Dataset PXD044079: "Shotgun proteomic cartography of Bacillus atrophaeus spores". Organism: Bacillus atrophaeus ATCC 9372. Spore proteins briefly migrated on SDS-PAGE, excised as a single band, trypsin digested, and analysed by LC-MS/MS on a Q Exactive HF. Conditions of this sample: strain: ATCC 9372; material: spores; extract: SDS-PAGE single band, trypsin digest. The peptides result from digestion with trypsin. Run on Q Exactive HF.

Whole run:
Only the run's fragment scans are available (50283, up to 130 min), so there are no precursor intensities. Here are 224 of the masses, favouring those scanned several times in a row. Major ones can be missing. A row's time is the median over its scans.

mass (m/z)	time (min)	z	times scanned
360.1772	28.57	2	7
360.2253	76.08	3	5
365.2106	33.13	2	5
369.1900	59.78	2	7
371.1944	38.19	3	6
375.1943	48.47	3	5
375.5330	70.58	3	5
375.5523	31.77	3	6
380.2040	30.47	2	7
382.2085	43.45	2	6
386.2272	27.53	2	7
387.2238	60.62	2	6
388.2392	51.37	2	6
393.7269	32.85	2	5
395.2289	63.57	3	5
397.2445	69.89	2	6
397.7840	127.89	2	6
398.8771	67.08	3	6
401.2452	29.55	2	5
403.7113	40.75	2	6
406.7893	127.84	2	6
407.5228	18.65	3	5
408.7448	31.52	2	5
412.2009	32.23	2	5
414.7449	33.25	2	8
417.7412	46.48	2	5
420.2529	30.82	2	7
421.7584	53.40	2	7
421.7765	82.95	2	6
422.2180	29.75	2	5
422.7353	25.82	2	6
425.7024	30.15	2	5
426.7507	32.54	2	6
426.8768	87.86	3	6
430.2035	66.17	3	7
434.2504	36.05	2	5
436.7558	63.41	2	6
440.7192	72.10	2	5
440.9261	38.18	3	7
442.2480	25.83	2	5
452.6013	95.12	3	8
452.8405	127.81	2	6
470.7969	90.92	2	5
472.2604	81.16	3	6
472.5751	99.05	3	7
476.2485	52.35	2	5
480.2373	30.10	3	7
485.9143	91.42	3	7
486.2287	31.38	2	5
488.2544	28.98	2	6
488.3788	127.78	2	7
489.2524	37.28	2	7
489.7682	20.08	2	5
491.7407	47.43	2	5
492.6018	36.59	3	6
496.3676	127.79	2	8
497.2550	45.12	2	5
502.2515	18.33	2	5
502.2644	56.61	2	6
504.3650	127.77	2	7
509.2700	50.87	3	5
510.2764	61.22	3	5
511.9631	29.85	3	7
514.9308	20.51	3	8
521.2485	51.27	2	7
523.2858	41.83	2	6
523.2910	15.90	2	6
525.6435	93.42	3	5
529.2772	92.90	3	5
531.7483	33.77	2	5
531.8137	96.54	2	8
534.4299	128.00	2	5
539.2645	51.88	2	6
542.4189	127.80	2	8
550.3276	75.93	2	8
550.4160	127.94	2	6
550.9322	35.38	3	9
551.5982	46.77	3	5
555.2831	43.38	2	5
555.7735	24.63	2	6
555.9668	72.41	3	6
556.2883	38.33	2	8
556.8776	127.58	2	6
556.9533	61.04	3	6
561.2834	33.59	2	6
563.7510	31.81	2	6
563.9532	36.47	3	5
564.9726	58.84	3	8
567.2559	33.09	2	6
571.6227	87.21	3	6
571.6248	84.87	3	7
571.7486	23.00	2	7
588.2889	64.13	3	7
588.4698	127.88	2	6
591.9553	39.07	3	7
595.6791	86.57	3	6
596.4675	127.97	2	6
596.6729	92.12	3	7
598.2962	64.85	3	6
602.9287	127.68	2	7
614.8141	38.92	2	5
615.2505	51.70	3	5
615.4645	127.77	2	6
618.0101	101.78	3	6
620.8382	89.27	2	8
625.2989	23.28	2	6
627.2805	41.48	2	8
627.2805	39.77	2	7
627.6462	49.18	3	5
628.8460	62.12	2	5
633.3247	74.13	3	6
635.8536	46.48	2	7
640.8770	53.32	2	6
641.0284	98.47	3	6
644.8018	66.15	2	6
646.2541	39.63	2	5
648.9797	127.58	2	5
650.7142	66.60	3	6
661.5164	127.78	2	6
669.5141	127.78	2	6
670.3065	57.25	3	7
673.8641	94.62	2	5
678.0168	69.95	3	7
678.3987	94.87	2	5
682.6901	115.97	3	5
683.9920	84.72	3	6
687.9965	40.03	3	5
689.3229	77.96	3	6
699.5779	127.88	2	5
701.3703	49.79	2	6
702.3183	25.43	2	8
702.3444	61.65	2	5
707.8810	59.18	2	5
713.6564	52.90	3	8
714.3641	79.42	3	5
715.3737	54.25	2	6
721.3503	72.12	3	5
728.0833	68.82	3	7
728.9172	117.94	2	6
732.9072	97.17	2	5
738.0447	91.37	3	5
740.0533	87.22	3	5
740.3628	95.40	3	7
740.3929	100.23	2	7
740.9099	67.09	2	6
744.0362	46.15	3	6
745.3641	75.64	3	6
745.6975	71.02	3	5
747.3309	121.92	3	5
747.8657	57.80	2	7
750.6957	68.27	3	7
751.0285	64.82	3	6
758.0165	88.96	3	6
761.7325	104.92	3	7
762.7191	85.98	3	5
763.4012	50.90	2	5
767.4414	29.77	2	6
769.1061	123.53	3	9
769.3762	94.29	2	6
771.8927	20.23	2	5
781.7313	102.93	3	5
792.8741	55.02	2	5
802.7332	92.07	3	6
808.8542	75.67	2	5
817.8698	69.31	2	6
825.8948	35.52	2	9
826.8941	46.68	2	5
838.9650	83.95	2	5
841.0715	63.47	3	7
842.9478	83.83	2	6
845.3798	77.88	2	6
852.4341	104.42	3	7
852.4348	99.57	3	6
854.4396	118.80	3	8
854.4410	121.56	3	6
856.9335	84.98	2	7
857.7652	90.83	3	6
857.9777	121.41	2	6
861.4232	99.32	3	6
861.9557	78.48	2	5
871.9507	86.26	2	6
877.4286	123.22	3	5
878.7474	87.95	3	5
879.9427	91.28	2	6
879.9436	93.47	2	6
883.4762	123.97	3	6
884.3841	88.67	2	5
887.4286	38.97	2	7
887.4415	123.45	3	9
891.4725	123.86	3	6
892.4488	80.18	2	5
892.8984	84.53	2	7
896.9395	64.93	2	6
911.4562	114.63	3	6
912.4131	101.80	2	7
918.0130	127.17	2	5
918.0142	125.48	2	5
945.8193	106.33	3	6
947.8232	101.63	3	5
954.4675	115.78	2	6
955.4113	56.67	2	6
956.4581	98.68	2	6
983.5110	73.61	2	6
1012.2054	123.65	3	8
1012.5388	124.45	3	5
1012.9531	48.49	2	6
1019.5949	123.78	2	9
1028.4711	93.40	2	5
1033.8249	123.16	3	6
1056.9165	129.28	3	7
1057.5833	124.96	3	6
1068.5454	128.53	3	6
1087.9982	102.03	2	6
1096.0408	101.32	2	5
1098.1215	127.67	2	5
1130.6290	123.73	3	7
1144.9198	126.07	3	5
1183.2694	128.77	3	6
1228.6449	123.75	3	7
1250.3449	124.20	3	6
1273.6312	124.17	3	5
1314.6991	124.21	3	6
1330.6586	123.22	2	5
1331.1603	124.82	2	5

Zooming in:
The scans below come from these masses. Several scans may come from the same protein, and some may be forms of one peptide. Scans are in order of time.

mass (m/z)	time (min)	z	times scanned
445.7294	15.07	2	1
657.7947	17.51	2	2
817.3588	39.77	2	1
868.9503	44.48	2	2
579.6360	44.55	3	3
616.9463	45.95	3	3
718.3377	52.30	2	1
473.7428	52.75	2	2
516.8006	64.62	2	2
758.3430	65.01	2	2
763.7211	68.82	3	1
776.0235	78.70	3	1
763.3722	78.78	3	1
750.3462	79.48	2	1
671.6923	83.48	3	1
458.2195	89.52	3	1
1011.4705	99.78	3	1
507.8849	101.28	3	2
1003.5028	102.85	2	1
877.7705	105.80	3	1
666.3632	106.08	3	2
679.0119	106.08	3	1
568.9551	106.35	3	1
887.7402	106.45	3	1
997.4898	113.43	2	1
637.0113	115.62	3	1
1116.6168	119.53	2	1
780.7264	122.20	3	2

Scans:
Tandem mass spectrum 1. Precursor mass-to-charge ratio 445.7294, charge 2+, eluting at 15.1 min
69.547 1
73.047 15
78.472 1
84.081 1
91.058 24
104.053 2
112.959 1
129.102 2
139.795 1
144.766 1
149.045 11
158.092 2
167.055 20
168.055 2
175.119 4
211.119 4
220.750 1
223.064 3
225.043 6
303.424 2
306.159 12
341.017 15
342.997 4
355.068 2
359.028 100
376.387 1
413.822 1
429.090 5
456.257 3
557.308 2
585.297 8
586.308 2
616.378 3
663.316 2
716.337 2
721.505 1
Best candidate: ARVEEMR
How sure: 0.90
Competing matches: -
From: Flotillin-like protein FloA (floA, A0ABM5LZ58)
Labelled peaks:
175.119,y1
306.159,y2
663.316,y5
456.257,b4
585.297,b5
716.337,b6
158.092,y1-17
211.119,b2-17
557.308,a5
104.053,imm M

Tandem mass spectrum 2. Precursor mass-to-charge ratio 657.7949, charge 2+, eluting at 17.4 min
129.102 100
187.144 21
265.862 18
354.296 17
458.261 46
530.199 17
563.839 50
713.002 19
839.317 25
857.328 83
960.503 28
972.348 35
Best candidate: LTKDPADDDHTS
How sure: 0.60
Competing matches: -
From: Flotillin-like protein FloA (floA, A0ABM5LZ58), if the peptide is right
Labelled peaks:
857.328,y8
972.348,y9
458.261,b4
839.317,y8-18
187.144,a2

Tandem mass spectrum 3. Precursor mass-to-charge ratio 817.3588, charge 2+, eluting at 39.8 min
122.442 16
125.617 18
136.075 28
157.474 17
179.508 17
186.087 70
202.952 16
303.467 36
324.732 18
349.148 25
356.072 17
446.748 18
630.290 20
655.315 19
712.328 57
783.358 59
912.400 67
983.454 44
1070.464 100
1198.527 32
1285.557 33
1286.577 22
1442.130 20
Best candidate: ANYSQSAEAGTEYSR
How sure: 0.99
Competing matches: -
From: Modulator of liaIHGFSR (YvqIHGFEC) operon expression (BATR1942_14480, A0ABM5M0V8)
Labelled peaks:
712.328,y6
783.358,y7
912.400,y8
983.454,y9
1070.464,y10
1198.527,y11
1285.557,y12
186.087,b2
349.148,b3
136.075,imm Y

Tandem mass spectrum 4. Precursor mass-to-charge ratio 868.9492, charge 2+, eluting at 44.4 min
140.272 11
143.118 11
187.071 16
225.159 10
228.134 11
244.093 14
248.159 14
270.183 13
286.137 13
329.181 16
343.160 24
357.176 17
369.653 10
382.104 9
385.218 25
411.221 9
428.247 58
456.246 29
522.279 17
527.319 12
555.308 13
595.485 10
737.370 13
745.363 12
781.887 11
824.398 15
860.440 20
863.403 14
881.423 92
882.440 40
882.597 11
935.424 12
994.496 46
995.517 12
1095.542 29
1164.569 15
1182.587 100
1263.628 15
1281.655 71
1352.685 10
Best candidate: VGEGIVSTIGSSQHHTK
How sure: 0.99
Competing matches: -
From: Flotillin-like protein FloA (floA, A0ABM5LZ58)
Labelled peaks:
248.159,y2
385.218,y3
522.279,y4
737.370,y6
824.398,y7
881.423,y8
994.496,y9
1095.542,y10
1182.587,y11
1281.655,y12
286.137,b3
343.160,b4
456.246,b5
555.308,b6
1352.685,b14
745.363,b15^2
863.403,y8-18
1164.569,y11-18
1263.628,y12-18
781.887,y15-18^2
428.247,a5
527.319,a6
860.440,precursor-17^2
187.071,internal-GE
244.093,internal-GEG
357.176,internal-GEGI

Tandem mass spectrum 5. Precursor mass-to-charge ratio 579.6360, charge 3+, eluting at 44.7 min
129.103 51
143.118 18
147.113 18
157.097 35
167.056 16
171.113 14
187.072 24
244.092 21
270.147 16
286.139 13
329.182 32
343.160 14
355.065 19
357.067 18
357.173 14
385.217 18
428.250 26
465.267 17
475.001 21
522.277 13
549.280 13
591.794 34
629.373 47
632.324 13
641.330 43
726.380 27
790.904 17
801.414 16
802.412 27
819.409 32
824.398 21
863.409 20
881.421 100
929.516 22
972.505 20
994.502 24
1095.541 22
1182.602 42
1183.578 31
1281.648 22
Same neutral mass as scan 4, at another charge and at about the same time. Recurring here: scan 4's b4, y3, y4, y7, y8, y9, y10 and y12.
Best candidate: VGEGIVSTIGSSQHHTK
How sure: 0.99
Competing matches: -
From: Flotillin-like protein FloA (floA, A0ABM5LZ58)
Labelled peaks:
147.113,y1
385.217,y3
522.277,y4
824.398,y7
881.421,y8
994.502,y9
1095.541,y10
591.794,y11^2
1281.648,y12
641.330,y12^2
726.380,y14^2
790.904,y15^2
819.409,y16^2
157.097,b2
286.139,b3
343.160,b4
632.324,y5-18
863.409,y8-18
129.103,a2
143.118,internal-GI-28
171.113,internal-GI
187.072,internal-GE
244.092,internal-GEG
357.173,internal-GEGI

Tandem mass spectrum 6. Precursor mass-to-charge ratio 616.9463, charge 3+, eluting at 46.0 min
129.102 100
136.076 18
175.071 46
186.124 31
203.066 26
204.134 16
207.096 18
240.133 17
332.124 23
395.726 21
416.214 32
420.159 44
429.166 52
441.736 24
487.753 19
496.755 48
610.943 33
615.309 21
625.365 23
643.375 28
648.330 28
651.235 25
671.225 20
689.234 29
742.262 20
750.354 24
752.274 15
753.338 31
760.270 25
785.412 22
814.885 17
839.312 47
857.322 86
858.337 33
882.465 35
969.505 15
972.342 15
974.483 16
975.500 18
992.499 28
Best candidate: DSFGKLTKDPADDDHTS
How sure: 0.99
Competing matches: -
From: Flotillin-like protein FloA (floA, A0ABM5LZ58)
Labelled peaks:
207.096,y2
689.234,y6
760.270,y7
857.322,y8
429.166,y8^2
972.342,y9
750.354,y14^2
203.066,b2
648.330,b6
992.499,b9
496.755,b9^2
753.338,b14^2
671.225,y6-18
742.262,y7-18
839.312,y8-18
420.159,y8-18^2
814.885,y15-18^2
332.124,b3-18
974.483,b9-18
487.753,b9-18^2
175.071,a2
610.943,precursor-18^3
186.124,internal-GK
651.235,internal-PADDDH

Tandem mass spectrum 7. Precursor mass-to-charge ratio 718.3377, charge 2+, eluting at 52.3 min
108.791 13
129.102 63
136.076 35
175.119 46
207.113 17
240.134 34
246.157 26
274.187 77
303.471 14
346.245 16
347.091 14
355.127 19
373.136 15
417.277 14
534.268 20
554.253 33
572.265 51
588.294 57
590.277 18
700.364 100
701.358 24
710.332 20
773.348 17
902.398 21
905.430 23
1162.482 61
Best candidate: MENRIEEMEVR
How sure: 0.99
Competing matches: -
From: Modulator of liaIHGFSR (YvqIHGFEC) operon expression (BATR1942_14480, A0ABM5M0V8)
Labelled peaks:
175.119,y1
274.187,y2
534.268,y4
905.430,y7
588.294,y9^2
773.348,b6
902.398,b7
1162.482,b9

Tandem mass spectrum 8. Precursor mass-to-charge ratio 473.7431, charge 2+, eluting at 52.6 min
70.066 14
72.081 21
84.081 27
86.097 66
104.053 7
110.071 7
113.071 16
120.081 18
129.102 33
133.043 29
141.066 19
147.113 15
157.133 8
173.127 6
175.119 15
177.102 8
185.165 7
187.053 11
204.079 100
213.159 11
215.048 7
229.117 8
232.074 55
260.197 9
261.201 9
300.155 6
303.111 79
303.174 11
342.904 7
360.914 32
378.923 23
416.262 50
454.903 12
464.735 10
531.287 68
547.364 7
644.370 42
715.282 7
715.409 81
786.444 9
Best candidate: C[Carbamidomethyl]AAIDLAGR
How sure: 0.99
Competing matches: -
From: Flotillin-like protein FloA (floA, A0ABM5LZ58)
Labelled peaks:
175.119,y1
303.174,y3
416.262,y4
531.287,y5
644.370,y6
715.409,y7
786.444,y8
232.074,b2
303.111,b3
133.043,a1
204.079,a2
464.735,precursor-18^2
229.117,internal-ID
300.155,internal-AID
86.097,imm L/I

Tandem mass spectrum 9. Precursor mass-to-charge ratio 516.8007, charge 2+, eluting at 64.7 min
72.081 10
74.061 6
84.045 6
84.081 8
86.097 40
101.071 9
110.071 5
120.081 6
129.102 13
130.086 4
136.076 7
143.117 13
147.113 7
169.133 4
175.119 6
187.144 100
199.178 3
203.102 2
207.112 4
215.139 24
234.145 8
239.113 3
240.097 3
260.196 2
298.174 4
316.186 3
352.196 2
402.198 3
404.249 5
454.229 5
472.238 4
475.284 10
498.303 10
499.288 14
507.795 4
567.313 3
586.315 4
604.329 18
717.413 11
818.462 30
Best candidate: TLTIEAGISK
How sure: 0.99
Competing matches: -
From: L,D-carboxypeptidase (BATR1942_04170, A0ABM5LV58)
Labelled peaks:
147.113,y1
234.145,y2
404.249,y4
475.284,y5
604.329,y6
717.413,y7
818.462,y8
215.139,b2
316.186,b3
129.102,y1-18
130.086,y1-17
586.315,y6-18
298.174,b3-18
74.061,a1
187.144,a2
507.795,precursor-18^2
84.045,imm E-18
84.081,imm K-17
86.097,imm L/I

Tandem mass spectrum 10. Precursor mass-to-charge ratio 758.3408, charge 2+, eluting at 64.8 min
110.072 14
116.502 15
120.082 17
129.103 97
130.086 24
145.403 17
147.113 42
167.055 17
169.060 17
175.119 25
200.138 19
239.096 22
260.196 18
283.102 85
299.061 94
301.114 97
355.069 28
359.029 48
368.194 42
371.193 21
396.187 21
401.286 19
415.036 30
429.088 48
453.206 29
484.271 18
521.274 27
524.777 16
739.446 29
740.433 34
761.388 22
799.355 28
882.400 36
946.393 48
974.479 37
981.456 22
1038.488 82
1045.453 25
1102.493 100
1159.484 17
Best candidate: EGNIGVM[Oxidation]DYM[Oxidation]NIK
How sure: 0.90
Competing matches: -
From: Flotillin-like protein FloA (floA, A0ABM5LZ58)
Labelled peaks:
147.113,y1
260.196,y2
521.274,y4
799.355,y6
946.393,y7
1045.453,y8
1102.493,y9
301.114,b3
129.103,y1-18
130.086,y1-17
882.400,y7-64
1038.488,y9-64
169.060,b2-18
283.102,b3-18
396.187,b4-18
453.206,b5-18

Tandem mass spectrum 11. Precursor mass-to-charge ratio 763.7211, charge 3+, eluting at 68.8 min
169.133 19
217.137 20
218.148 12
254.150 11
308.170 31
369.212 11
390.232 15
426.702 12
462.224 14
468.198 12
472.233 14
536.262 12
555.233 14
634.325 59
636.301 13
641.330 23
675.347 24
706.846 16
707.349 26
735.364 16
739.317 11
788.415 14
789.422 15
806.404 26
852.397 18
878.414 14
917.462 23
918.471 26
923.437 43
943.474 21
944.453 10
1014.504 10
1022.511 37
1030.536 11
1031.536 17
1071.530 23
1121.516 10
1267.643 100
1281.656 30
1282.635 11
Best candidate: IGHC[Carbamidomethyl]SPSIAVPVGAHAVMDTAAK
How sure: 0.99
Competing matches: -
From: L,D-carboxypeptidase (BATR1942_04170, A0ABM5LV58)
Labelled peaks:
218.148,y2
390.232,y4
636.301,y6
735.364,y7
806.404,y8
943.474,y9
472.233,y9^2
1014.504,y10
1071.530,y11
536.262,y11^2
1267.643,y13
634.325,y13^2
308.170,b3
468.198,b4
555.233,b5
739.317,b7
852.397,b8
426.702,b8^2
923.437,b9
462.224,b9^2
1022.511,b10
675.347,y14-17^2
254.150,internal-PVG
369.212,internal-PSIA

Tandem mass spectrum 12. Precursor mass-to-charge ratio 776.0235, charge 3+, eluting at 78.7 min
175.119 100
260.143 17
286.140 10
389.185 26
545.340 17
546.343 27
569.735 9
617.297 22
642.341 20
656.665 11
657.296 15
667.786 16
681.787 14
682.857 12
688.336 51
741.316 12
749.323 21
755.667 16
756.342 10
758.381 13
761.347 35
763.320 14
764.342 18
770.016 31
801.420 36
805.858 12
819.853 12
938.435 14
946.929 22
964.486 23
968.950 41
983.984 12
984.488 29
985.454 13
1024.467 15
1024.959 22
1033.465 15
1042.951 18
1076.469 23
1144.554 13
Best candidate: AGIDASTNQLESHYLAGGNVDR + a potassium ion in place of a proton (+37.956 Da) (site open)
How sure: 0.40
Competing matches: -
From: Flotillin-like protein FloA (floA, A0ABM5LZ58), if the peptide is right
Labelled peaks:
175.119,y1
617.297,y6
688.336,y7
801.420,y8
964.486,y9
985.454,y18^2
1042.951,y19^2
681.787,b13^2
763.320,b14^2
819.853,b15^2
1076.469,b21^2
770.016,precursor-18^3
286.140,internal-GID

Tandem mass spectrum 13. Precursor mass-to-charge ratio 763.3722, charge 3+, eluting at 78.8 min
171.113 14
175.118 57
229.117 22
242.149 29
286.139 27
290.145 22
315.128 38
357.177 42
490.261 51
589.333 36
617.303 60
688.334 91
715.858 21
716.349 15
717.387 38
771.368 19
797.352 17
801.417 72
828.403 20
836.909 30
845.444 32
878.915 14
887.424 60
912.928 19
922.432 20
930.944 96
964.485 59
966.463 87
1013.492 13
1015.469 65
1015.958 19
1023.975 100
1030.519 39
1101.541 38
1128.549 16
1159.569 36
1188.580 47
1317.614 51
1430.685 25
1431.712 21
Best candidate: AGIDASTNQLESHYLAGGNVDR
How sure: 0.99
Competing matches: -
From: Flotillin-like protein FloA (floA, A0ABM5LZ58)
Labelled peaks:
175.118,y1
290.145,y2
617.303,y6
688.334,y7
801.417,y8
964.485,y9
1101.541,y10
1188.580,y11
1317.614,y12
1430.685,y13
715.858,y13^2
836.909,y15^2
887.424,y16^2
930.944,y17^2
966.463,y18^2
1023.975,y19^2
242.149,b3
357.177,b4
771.368,y14-17^2
828.403,y15-17^2
878.915,y16-17^2
922.432,y17-17^2
1015.469,y19-17^2
171.113,internal-GI
229.117,internal-ID
286.139,internal-GID
Further peaks fit a co-eluting peptide: MKEPTLDEAIEGQQQVTVDR, 3+, precursor 763.05. Ions: y4 490.261, y5 589.333, y6 717.387, y7 845.444, y9 1030.519, y10 1159.569

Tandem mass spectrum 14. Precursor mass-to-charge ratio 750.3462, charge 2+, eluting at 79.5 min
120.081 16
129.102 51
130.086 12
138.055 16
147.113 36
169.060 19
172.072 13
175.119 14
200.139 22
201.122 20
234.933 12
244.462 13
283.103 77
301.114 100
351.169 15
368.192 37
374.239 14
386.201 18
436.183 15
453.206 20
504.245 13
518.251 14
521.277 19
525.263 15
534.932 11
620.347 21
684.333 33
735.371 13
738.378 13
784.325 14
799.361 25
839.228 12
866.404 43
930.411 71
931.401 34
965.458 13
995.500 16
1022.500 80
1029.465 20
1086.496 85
Against scan 10, the neutral mass is about 15.99 Da lighter. Recurring here: that scan's b3, y1, y4 and y6. Moved by the same mass: scan 10's y7 to 930.411, y8 to 1029.465, y9 to 1086.496.
Best candidate: EGNIGVMDYM[Oxidation]NIK
How sure: 0.99
Competing matches: -
From: Flotillin-like protein FloA (floA, A0ABM5LZ58)
Labelled peaks:
147.113,y1
374.239,y3
521.277,y4
684.333,y5
799.361,y6
930.411,y7
1029.465,y8
1086.496,y9
301.114,b3
129.102,y1-18
130.086,y1-17
504.245,y4-17
735.371,y6-64
866.404,y7-64
1022.500,y9-64
169.060,b2-18
283.103,b3-18
453.206,b5-18
172.072,internal-GN

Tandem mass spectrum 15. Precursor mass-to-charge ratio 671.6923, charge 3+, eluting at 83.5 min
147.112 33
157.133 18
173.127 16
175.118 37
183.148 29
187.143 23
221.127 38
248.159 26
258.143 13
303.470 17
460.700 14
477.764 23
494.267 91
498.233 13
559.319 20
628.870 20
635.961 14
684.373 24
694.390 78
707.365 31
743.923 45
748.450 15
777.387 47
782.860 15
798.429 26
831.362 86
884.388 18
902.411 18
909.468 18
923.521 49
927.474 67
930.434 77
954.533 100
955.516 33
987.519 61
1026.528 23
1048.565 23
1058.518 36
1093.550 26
Best candidate: AKVVEAEAEVPLAM[Oxidation]AEALR
How sure: 0.90
Competing matches: -
From: Flotillin-like protein FloA (floA, A0ABM5LZ58)
Labelled peaks:
175.118,y1
559.319,y5
777.387,y7
987.519,y9
494.267,y9^2
798.429,b8
927.474,b9
1026.528,b10
923.521,y9-64
909.468,b9-18

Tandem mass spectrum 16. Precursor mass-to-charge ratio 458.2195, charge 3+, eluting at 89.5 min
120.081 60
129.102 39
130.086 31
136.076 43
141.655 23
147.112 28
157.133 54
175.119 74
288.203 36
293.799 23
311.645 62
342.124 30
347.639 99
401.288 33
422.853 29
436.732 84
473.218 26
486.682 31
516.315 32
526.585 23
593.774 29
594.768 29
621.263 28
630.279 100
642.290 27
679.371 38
Best candidate: IAQDIDYDIIR plus a calcium ion in place of two protons (+37.947 Da), site not determined
How sure: 0.90
Competing matches: -
From: L,D-carboxypeptidase (BATR1942_04170, A0ABM5LV58)
Labelled peaks:
175.119,y1
288.203,y2
401.288,y3
516.315,y4
679.371,y5
473.218,y7^2
594.768,y9^2
630.279,y10^2
157.133,a2
136.076,imm Y

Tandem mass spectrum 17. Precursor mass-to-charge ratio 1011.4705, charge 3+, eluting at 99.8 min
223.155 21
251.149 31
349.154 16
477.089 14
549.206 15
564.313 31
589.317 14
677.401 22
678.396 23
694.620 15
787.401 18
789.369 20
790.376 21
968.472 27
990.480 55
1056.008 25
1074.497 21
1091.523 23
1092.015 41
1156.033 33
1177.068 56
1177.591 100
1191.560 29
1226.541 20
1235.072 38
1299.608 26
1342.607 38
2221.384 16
Best candidate: ANYSQSAEAGTEYSRTELAGEVEAELEK
How sure: 0.90
Competing matches: -
From: Modulator of liaIHGFSR (YvqIHGFEC) operon expression (BATR1942_14480, A0ABM5M0V8)
Labelled peaks:
589.317,y5
787.401,y14^2
1056.008,y19^2
1091.523,y20^2
1156.033,y21^2
1191.560,y22^2
1235.072,y23^2
1342.607,y25^2
349.154,b3
1299.608,y12-17
968.472,y17-17^2
1226.541,y23-17^2
1092.015,y20^2+i

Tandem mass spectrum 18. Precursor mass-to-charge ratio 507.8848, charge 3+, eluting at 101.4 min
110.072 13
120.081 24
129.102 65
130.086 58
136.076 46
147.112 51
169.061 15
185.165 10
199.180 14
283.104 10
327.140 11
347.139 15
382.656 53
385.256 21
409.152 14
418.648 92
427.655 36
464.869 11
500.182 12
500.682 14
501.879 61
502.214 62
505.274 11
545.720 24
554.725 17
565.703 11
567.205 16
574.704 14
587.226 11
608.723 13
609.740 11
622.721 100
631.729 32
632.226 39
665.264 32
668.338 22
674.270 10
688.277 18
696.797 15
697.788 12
Best candidate: EGNIGVMDYMNIK, carrying a calcium ion in place of two protons (+37.947 Da) at an undetermined site
How sure: 0.40
Competing matches: -
From: Flotillin-like protein FloA (floA, A0ABM5LZ58), if the peptide is right
Labelled peaks:
147.112,y1
505.274,y4
668.338,y5
554.725,y9^2
696.797,y12^2
464.869,y12^3
129.102,y1-18
130.086,y1-17
545.720,y9-18^2
688.277,y12-17^2
169.061,b2-18
283.104,b3-18
501.879,precursor-18^3
502.214,precursor-17^3
409.152,internal-YMN
136.076,imm Y

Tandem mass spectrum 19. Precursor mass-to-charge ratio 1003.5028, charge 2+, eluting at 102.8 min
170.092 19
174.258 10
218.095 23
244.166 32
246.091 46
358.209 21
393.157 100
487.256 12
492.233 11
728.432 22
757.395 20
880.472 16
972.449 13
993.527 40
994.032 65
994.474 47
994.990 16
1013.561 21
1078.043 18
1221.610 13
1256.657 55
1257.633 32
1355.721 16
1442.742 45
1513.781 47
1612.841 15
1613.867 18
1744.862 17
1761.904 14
Best candidate: NMFVASVNEGLDKLENPK at M+1
How sure: 0.90
Competing matches: -
From: Modulator of liaIHGFSR (YvqIHGFEC) operon expression (BATR1942_14480, A0ABM5M0V8)
Labelled peaks:
244.166,y2
358.209,y3
487.256,y4
728.432,y6
1013.561,y9
1256.657,y11
1355.721,y12
1442.742,y13
1513.781,y14
757.395,y14^2
1612.841,y15
880.472,y16^2
246.091,b2
393.157,b3
492.233,b4
218.095,a2
994.474,precursor-17^2

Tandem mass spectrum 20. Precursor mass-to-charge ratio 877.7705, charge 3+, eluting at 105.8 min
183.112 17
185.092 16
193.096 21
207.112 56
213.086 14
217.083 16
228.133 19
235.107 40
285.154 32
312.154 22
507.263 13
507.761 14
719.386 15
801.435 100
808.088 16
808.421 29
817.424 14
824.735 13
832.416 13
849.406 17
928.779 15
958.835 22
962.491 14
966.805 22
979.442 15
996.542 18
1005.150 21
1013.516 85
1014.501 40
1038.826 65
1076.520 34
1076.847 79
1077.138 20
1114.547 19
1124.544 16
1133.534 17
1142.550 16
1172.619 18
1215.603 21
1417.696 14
Best candidate: SFLGVNGIHAEAGYTTPDPDESLLK
How sure: 0.90
Competing matches: -
From: DeoR family transcriptional regulator (BATR1942_04955, A0ABN3Z8P4)
Labelled peaks:
801.435,y7
1013.516,y9
507.263,y9^2
1114.547,y10
1215.603,y11
1142.550,y22^2
235.107,b2
996.542,b10
1417.696,y13-18
1133.534,y22-18^2
849.406,b17-18^2
207.112,a2
285.154,internal-NGI
507.761,y9^2+i

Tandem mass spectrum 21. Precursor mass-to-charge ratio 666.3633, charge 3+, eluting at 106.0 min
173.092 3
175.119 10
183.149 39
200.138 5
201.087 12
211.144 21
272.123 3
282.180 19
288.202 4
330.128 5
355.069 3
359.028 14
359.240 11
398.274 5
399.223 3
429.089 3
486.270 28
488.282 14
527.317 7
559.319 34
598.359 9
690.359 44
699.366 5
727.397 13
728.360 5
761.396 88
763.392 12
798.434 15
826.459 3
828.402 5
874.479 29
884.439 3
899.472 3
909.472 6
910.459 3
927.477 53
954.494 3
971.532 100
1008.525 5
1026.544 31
Compared with scan 15, the neutral mass is about 15.99 Da lighter. The peaks in common include that scan's b8, b9, b10, y1 and y5. Shifted by that mass, divided by the ion's charge: scan 15's y7 to 761.396, y9 to 971.532, y9^2 to 486.270.
Best candidate: AKVVEAEAEVPLAMAEALR
How sure: 0.99
Competing matches: -
From: Flotillin-like protein FloA (floA, A0ABM5LZ58)
Labelled peaks:
175.119,y1
288.202,y2
359.240,y3
488.282,y4
559.319,y5
690.359,y6
761.396,y7
874.479,y8
971.532,y9
486.270,y9^2
899.472,y17^2
200.138,b2
398.274,b4
527.317,b5
598.359,b6
727.397,b7
798.434,b8
927.477,b9
1026.544,b10
282.180,b3-17
909.472,b9-18
1008.525,b10-18
173.092,internal-EA-28
183.149,internal-PL-28
201.087,internal-EA
211.144,internal-PL
272.123,internal-AEA
330.128,internal-EAE
399.223,internal-VVEA

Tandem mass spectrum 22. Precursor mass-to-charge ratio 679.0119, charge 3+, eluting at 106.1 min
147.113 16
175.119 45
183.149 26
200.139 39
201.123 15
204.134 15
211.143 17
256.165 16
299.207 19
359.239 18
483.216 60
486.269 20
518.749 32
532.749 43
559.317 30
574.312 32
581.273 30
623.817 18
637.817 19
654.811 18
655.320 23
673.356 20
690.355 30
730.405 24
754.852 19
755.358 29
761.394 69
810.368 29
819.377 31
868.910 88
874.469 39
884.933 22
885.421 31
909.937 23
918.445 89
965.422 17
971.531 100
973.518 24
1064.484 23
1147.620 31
Against scan 21, this peptide measures about 37.95 Da heavier. The peaks in common include scan 21's b2, y1, y3, y5, y6, y7, y9 and y9^2. Moved by the same mass, divided by the ion's charge: scan 21's b9 to 965.422, b10 to 1064.484, y17^2 to 918.445.
Best candidate: AKVVEAEAEVPLAMAEALR + a calcium ion in place of two protons (+37.947 Da) (site open)
How sure: 0.90
Competing matches: -
From: Flotillin-like protein FloA (floA, A0ABM5LZ58)
Labelled peaks:
175.119,y1
359.239,y3
559.317,y5
690.355,y6
761.394,y7
971.531,y9
486.269,y9^2
654.811,y12^2
754.852,y14^2
819.377,y15^2
868.910,y16^2
918.445,y17^2
200.139,b2
299.207,b3
965.422,b9
483.216,b9^2
1064.484,b10
532.749,b10^2
581.273,b11^2
637.817,b12^2
810.368,y15-18^2
909.937,y17-17^2
183.149,internal-PL-28
211.143,internal-PL
755.358,y14^2+i

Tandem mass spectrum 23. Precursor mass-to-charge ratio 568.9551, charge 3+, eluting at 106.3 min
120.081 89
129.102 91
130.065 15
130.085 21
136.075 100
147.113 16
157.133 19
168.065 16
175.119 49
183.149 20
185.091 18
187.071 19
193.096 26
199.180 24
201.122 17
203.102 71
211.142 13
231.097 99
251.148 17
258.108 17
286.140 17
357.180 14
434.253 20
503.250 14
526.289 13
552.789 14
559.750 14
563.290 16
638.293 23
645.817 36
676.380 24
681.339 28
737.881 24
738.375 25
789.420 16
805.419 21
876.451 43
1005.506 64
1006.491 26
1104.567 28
Best candidate: TELAGEVEAELEKMR
How sure: 0.99
Competing matches: -
From: Modulator of liaIHGFSR (YvqIHGFEC) operon expression (BATR1942_14480, A0ABM5M0V8)
Labelled peaks:
175.119,y1
434.253,y3
563.290,y4
676.380,y5
805.419,y6
876.451,y7
1005.506,y8
503.250,y8^2
1104.567,y9
552.789,y9^2
645.817,y11^2
681.339,y12^2
737.881,y13^2
231.097,b2
203.102,a2
187.071,internal-GE
258.108,internal-AGE
286.140,internal-GEV

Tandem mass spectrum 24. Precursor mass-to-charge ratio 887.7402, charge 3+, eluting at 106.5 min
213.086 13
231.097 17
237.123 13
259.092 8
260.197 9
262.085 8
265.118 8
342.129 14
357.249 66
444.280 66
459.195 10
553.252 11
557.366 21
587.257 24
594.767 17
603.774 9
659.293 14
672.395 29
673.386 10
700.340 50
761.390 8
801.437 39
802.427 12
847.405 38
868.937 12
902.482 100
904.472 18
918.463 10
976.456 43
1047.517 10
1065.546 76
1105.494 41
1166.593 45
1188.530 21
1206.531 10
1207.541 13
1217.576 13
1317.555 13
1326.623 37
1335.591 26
Best candidate: ASYHQLFEETEC[Carbamidomethyl]TYTEDISPLK
How sure: 0.99
Competing matches: -
From: L,D-carboxypeptidase (BATR1942_04170, A0ABM5LV58)
Labelled peaks:
260.197,y2
357.249,y3
444.280,y4
557.366,y5
672.395,y6
801.437,y7
902.482,y8
1065.546,y9
1166.593,y10
1326.623,y11
459.195,b4
587.257,b5
700.340,b6
847.405,b7
976.456,b8
1105.494,b9
553.252,b9^2
1206.531,b10
603.774,b10^2
1335.591,b11
1188.530,b10-18
594.767,b10-18^2
659.293,b11-18^2
213.086,internal-ET-18
231.097,internal-ET
237.123,internal-TY-28
259.092,internal-EE
262.085,internal-C[Carbamidomethyl]T
265.118,internal-TY
1207.541,b10+i

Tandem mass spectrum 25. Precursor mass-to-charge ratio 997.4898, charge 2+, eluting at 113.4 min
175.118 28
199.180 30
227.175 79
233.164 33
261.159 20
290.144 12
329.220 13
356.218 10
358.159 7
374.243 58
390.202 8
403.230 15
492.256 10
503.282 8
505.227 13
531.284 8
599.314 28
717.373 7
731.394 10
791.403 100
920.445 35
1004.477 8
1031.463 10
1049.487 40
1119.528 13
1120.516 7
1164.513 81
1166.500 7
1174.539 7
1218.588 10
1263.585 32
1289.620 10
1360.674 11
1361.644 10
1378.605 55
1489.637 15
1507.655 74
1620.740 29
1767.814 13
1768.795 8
Best candidate: LLFIEDVDEEPYQIDR
How sure: 0.99
Competing matches: -
From: L,D-carboxypeptidase (BATR1942_04170, A0ABM5LV58)
Labelled peaks:
175.118,y1
290.144,y2
403.230,y3
531.284,y4
791.403,y6
920.445,y7
1049.487,y8
1164.513,y9
1263.585,y10
1378.605,y11
1507.655,y12
1620.740,y13
1767.814,y14
227.175,b2
374.243,b3
731.394,b6
1031.463,y8-18
1489.637,y12-18
199.180,a2
233.164,internal-LF-28
261.159,internal-LF
358.159,internal-IED
390.202,internal-FIE
503.282,internal-LFIE
505.227,internal-FIED

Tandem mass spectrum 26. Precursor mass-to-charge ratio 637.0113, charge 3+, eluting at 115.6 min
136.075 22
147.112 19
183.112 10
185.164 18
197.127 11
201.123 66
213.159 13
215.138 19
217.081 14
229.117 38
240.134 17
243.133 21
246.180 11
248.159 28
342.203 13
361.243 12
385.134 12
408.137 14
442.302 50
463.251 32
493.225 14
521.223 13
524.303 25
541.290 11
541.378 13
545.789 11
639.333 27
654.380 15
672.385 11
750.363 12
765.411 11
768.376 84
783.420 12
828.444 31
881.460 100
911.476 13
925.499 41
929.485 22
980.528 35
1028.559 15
Best candidate: EKSLTLEQVIEDYITK
How sure: 0.99
Competing matches: -
From: L,D-carboxypeptidase (BATR1942_04170, A0ABM5LV58)
Labelled peaks:
147.112,y1
248.159,y2
361.243,y3
524.303,y4
639.333,y5
768.376,y6
881.460,y7
980.528,y8
672.385,b6
929.485,b8
1028.559,b9
750.363,y6-18
545.789,y9-18^2
240.134,b2-18
654.380,b6-18
783.420,b7-18
911.476,b8-18
183.112,internal-SL-18
185.164,internal-VI-28
197.127,internal-LT-18
201.123,internal-SL
213.159,internal-VI
215.138,internal-LT
243.133,internal-LE
342.203,internal-VIE
408.137,internal-EDY
493.225,internal-DYIT
521.223,internal-IEDY
136.075,imm Y

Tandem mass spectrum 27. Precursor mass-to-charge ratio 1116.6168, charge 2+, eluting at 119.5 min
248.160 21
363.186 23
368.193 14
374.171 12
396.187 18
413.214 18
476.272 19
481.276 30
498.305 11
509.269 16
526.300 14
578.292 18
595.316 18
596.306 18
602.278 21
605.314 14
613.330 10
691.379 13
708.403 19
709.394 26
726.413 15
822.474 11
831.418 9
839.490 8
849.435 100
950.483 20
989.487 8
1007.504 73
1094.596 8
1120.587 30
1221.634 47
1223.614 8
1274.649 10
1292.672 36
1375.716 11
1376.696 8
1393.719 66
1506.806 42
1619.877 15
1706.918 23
Best candidate: LAGGNLSLLTATLGTPFEIDTK
How sure: 0.90
Competing matches: -
From: L,D-carboxypeptidase (BATR1942_04170, A0ABM5LV58)
Labelled peaks:
248.160,y2
363.186,y3
476.272,y4
605.314,y5
849.435,y7
950.483,y8
1007.504,y9
1120.587,y10
1221.634,y11
1292.672,y12
1393.719,y13
1506.806,y14
1619.877,y15
1706.918,y16
413.214,b5
526.300,b6
613.330,b7
726.413,b8
839.490,b9
831.418,y7-18
989.487,y9-18
1375.716,y13-18
1376.696,y13-17
396.187,b5-17
509.269,b6-17
595.316,b7-18
596.306,b7-17
708.403,b8-18
709.394,b8-17
822.474,b9-17
498.305,a6
374.171,internal-PFE
602.278,internal-PFEID

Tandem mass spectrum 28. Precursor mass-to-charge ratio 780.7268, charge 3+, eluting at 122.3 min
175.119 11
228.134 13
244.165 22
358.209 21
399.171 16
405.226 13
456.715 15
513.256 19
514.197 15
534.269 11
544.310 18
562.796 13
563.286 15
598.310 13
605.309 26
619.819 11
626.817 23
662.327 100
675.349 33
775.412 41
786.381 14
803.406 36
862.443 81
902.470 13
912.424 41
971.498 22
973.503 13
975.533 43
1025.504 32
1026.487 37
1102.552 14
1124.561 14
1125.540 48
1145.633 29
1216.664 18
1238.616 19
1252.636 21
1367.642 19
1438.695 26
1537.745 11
Best candidate: C[Pyro-carbamidomethyl]AAIDLAGRDVLEAVQMSVNPK
How sure: 0.70
Competing matches: -
From: Flotillin-like protein FloA (floA, A0ABM5LZ58), if the peptide is right
Labelled peaks:
244.165,y2
358.209,y3
544.310,y5
675.349,y6
803.406,y7
902.470,y8
973.503,y9
1102.552,y10
971.498,y18^2
399.171,b4
514.197,b5
1026.487,b10
1125.540,b11
1238.616,b12
619.819,b12^2
1367.642,b13
1438.695,b14
1537.745,b15
786.381,y7-17
228.134,internal-VQ

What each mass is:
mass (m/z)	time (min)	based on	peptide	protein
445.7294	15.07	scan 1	ARVEEMR	floA
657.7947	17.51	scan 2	LTKDPADDDHTS (uncertain)	floA, if the peptide is right
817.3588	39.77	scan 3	ANYSQSAEAGTEYSR	Modulator of liaIHGFSR (YvqIHGFEC) operon expression (A0ABM5M0V8)
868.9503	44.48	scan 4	VGEGIVSTIGSSQHHTK	floA
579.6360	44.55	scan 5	VGEGIVSTIGSSQHHTK	floA
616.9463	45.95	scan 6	DSFGKLTKDPADDDHTS	floA
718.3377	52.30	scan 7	MENRIEEMEVR	Modulator of liaIHGFSR (YvqIHGFEC) operon expression (A0ABM5M0V8)
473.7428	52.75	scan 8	C[Carbamidomethyl]AAIDLAGR	floA
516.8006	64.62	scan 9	TLTIEAGISK	L,D-carboxypeptidase (A0ABM5LV58)
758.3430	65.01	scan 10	EGNIGVM[Oxidation]DYM[Oxidation]NIK	floA
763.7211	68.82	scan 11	IGHC[Carbamidomethyl]SPSIAVPVGAHAVMDTAAK	L,D-carboxypeptidase (A0ABM5LV58)
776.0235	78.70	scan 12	AGIDASTNQLESHYLAGGNVDR + a potassium ion in place of a proton (+37.956 Da) (site open) (only a guess)	floA, if the peptide is right
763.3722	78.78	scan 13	AGIDASTNQLESHYLAGGNVDR	floA
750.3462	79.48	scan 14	EGNIGVMDYM[Oxidation]NIK	floA
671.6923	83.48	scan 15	AKVVEAEAEVPLAM[Oxidation]AEALR	floA
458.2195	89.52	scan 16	IAQDIDYDIIR and a calcium ion in place of two protons (+37.947 Da), position not fixed by the fragments	L,D-carboxypeptidase (A0ABM5LV58)
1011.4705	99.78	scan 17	ANYSQSAEAGTEYSRTELAGEVEAELEK	Modulator of liaIHGFSR (YvqIHGFEC) operon expression (A0ABM5M0V8)
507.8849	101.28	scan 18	EGNIGVMDYMNIK + a calcium ion in place of two protons (+37.947 Da) (site open) (only a guess)	floA, if the peptide is right
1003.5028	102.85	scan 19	NMFVASVNEGLDKLENPK at M+1	Modulator of liaIHGFSR (YvqIHGFEC) operon expression (A0ABM5M0V8)
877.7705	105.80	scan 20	SFLGVNGIHAEAGYTTPDPDESLLK	DeoR family transcriptional regulator (A0ABN3Z8P4)
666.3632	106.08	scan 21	AKVVEAEAEVPLAMAEALR	floA
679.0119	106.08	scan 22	AKVVEAEAEVPLAMAEALR + a calcium ion in place of two protons (+37.947 Da) (site open)	floA
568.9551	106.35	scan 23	TELAGEVEAELEKMR	Modulator of liaIHGFSR (YvqIHGFEC) operon expression (A0ABM5M0V8)
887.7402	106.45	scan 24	ASYHQLFEETEC[Carbamidomethyl]TYTEDISPLK	L,D-carboxypeptidase (A0ABM5LV58)
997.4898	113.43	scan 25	LLFIEDVDEEPYQIDR	L,D-carboxypeptidase (A0ABM5LV58)
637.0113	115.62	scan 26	EKSLTLEQVIEDYITK	L,D-carboxypeptidase (A0ABM5LV58)
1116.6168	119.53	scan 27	LAGGNLSLLTATLGTPFEIDTK	L,D-carboxypeptidase (A0ABM5LV58)
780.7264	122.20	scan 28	C[Pyro-carbamidomethyl]AAIDLAGRDVLEAVQMSVNPK (uncertain)	floA, if the peptide is right

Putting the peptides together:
- Scans 1, 4, 5, 6, 8, 10, 13, 14, 15, 21 and 22: 7 peptides of Flotillin-like protein FloA (floA, A0ABM5LZ58). These scans cover residues 69-90, 110-118, 176-192, 267-305 and 315-331 of its 331 residues. Scans 2, 12, 18 and 28 may belong here too.
- Scans 3, 7, 17, 19 and 23: 5 peptides of Modulator of liaIHGFSR (YvqIHGFEC) operon expression (BATR1942_14480, A0ABM5M0V8). These scans cover residues 8-25 and 170-210 of its 225 residues.
- Scans 9, 11, 16, 24, 25, 26 and 27: 7 peptides of L,D-carboxypeptidase (BATR1942_04170, A0ABM5LV58). These scans cover residues 90-100, 148-169, 180-201, 204-219, 250-265 and 276-308 of its 313 residues.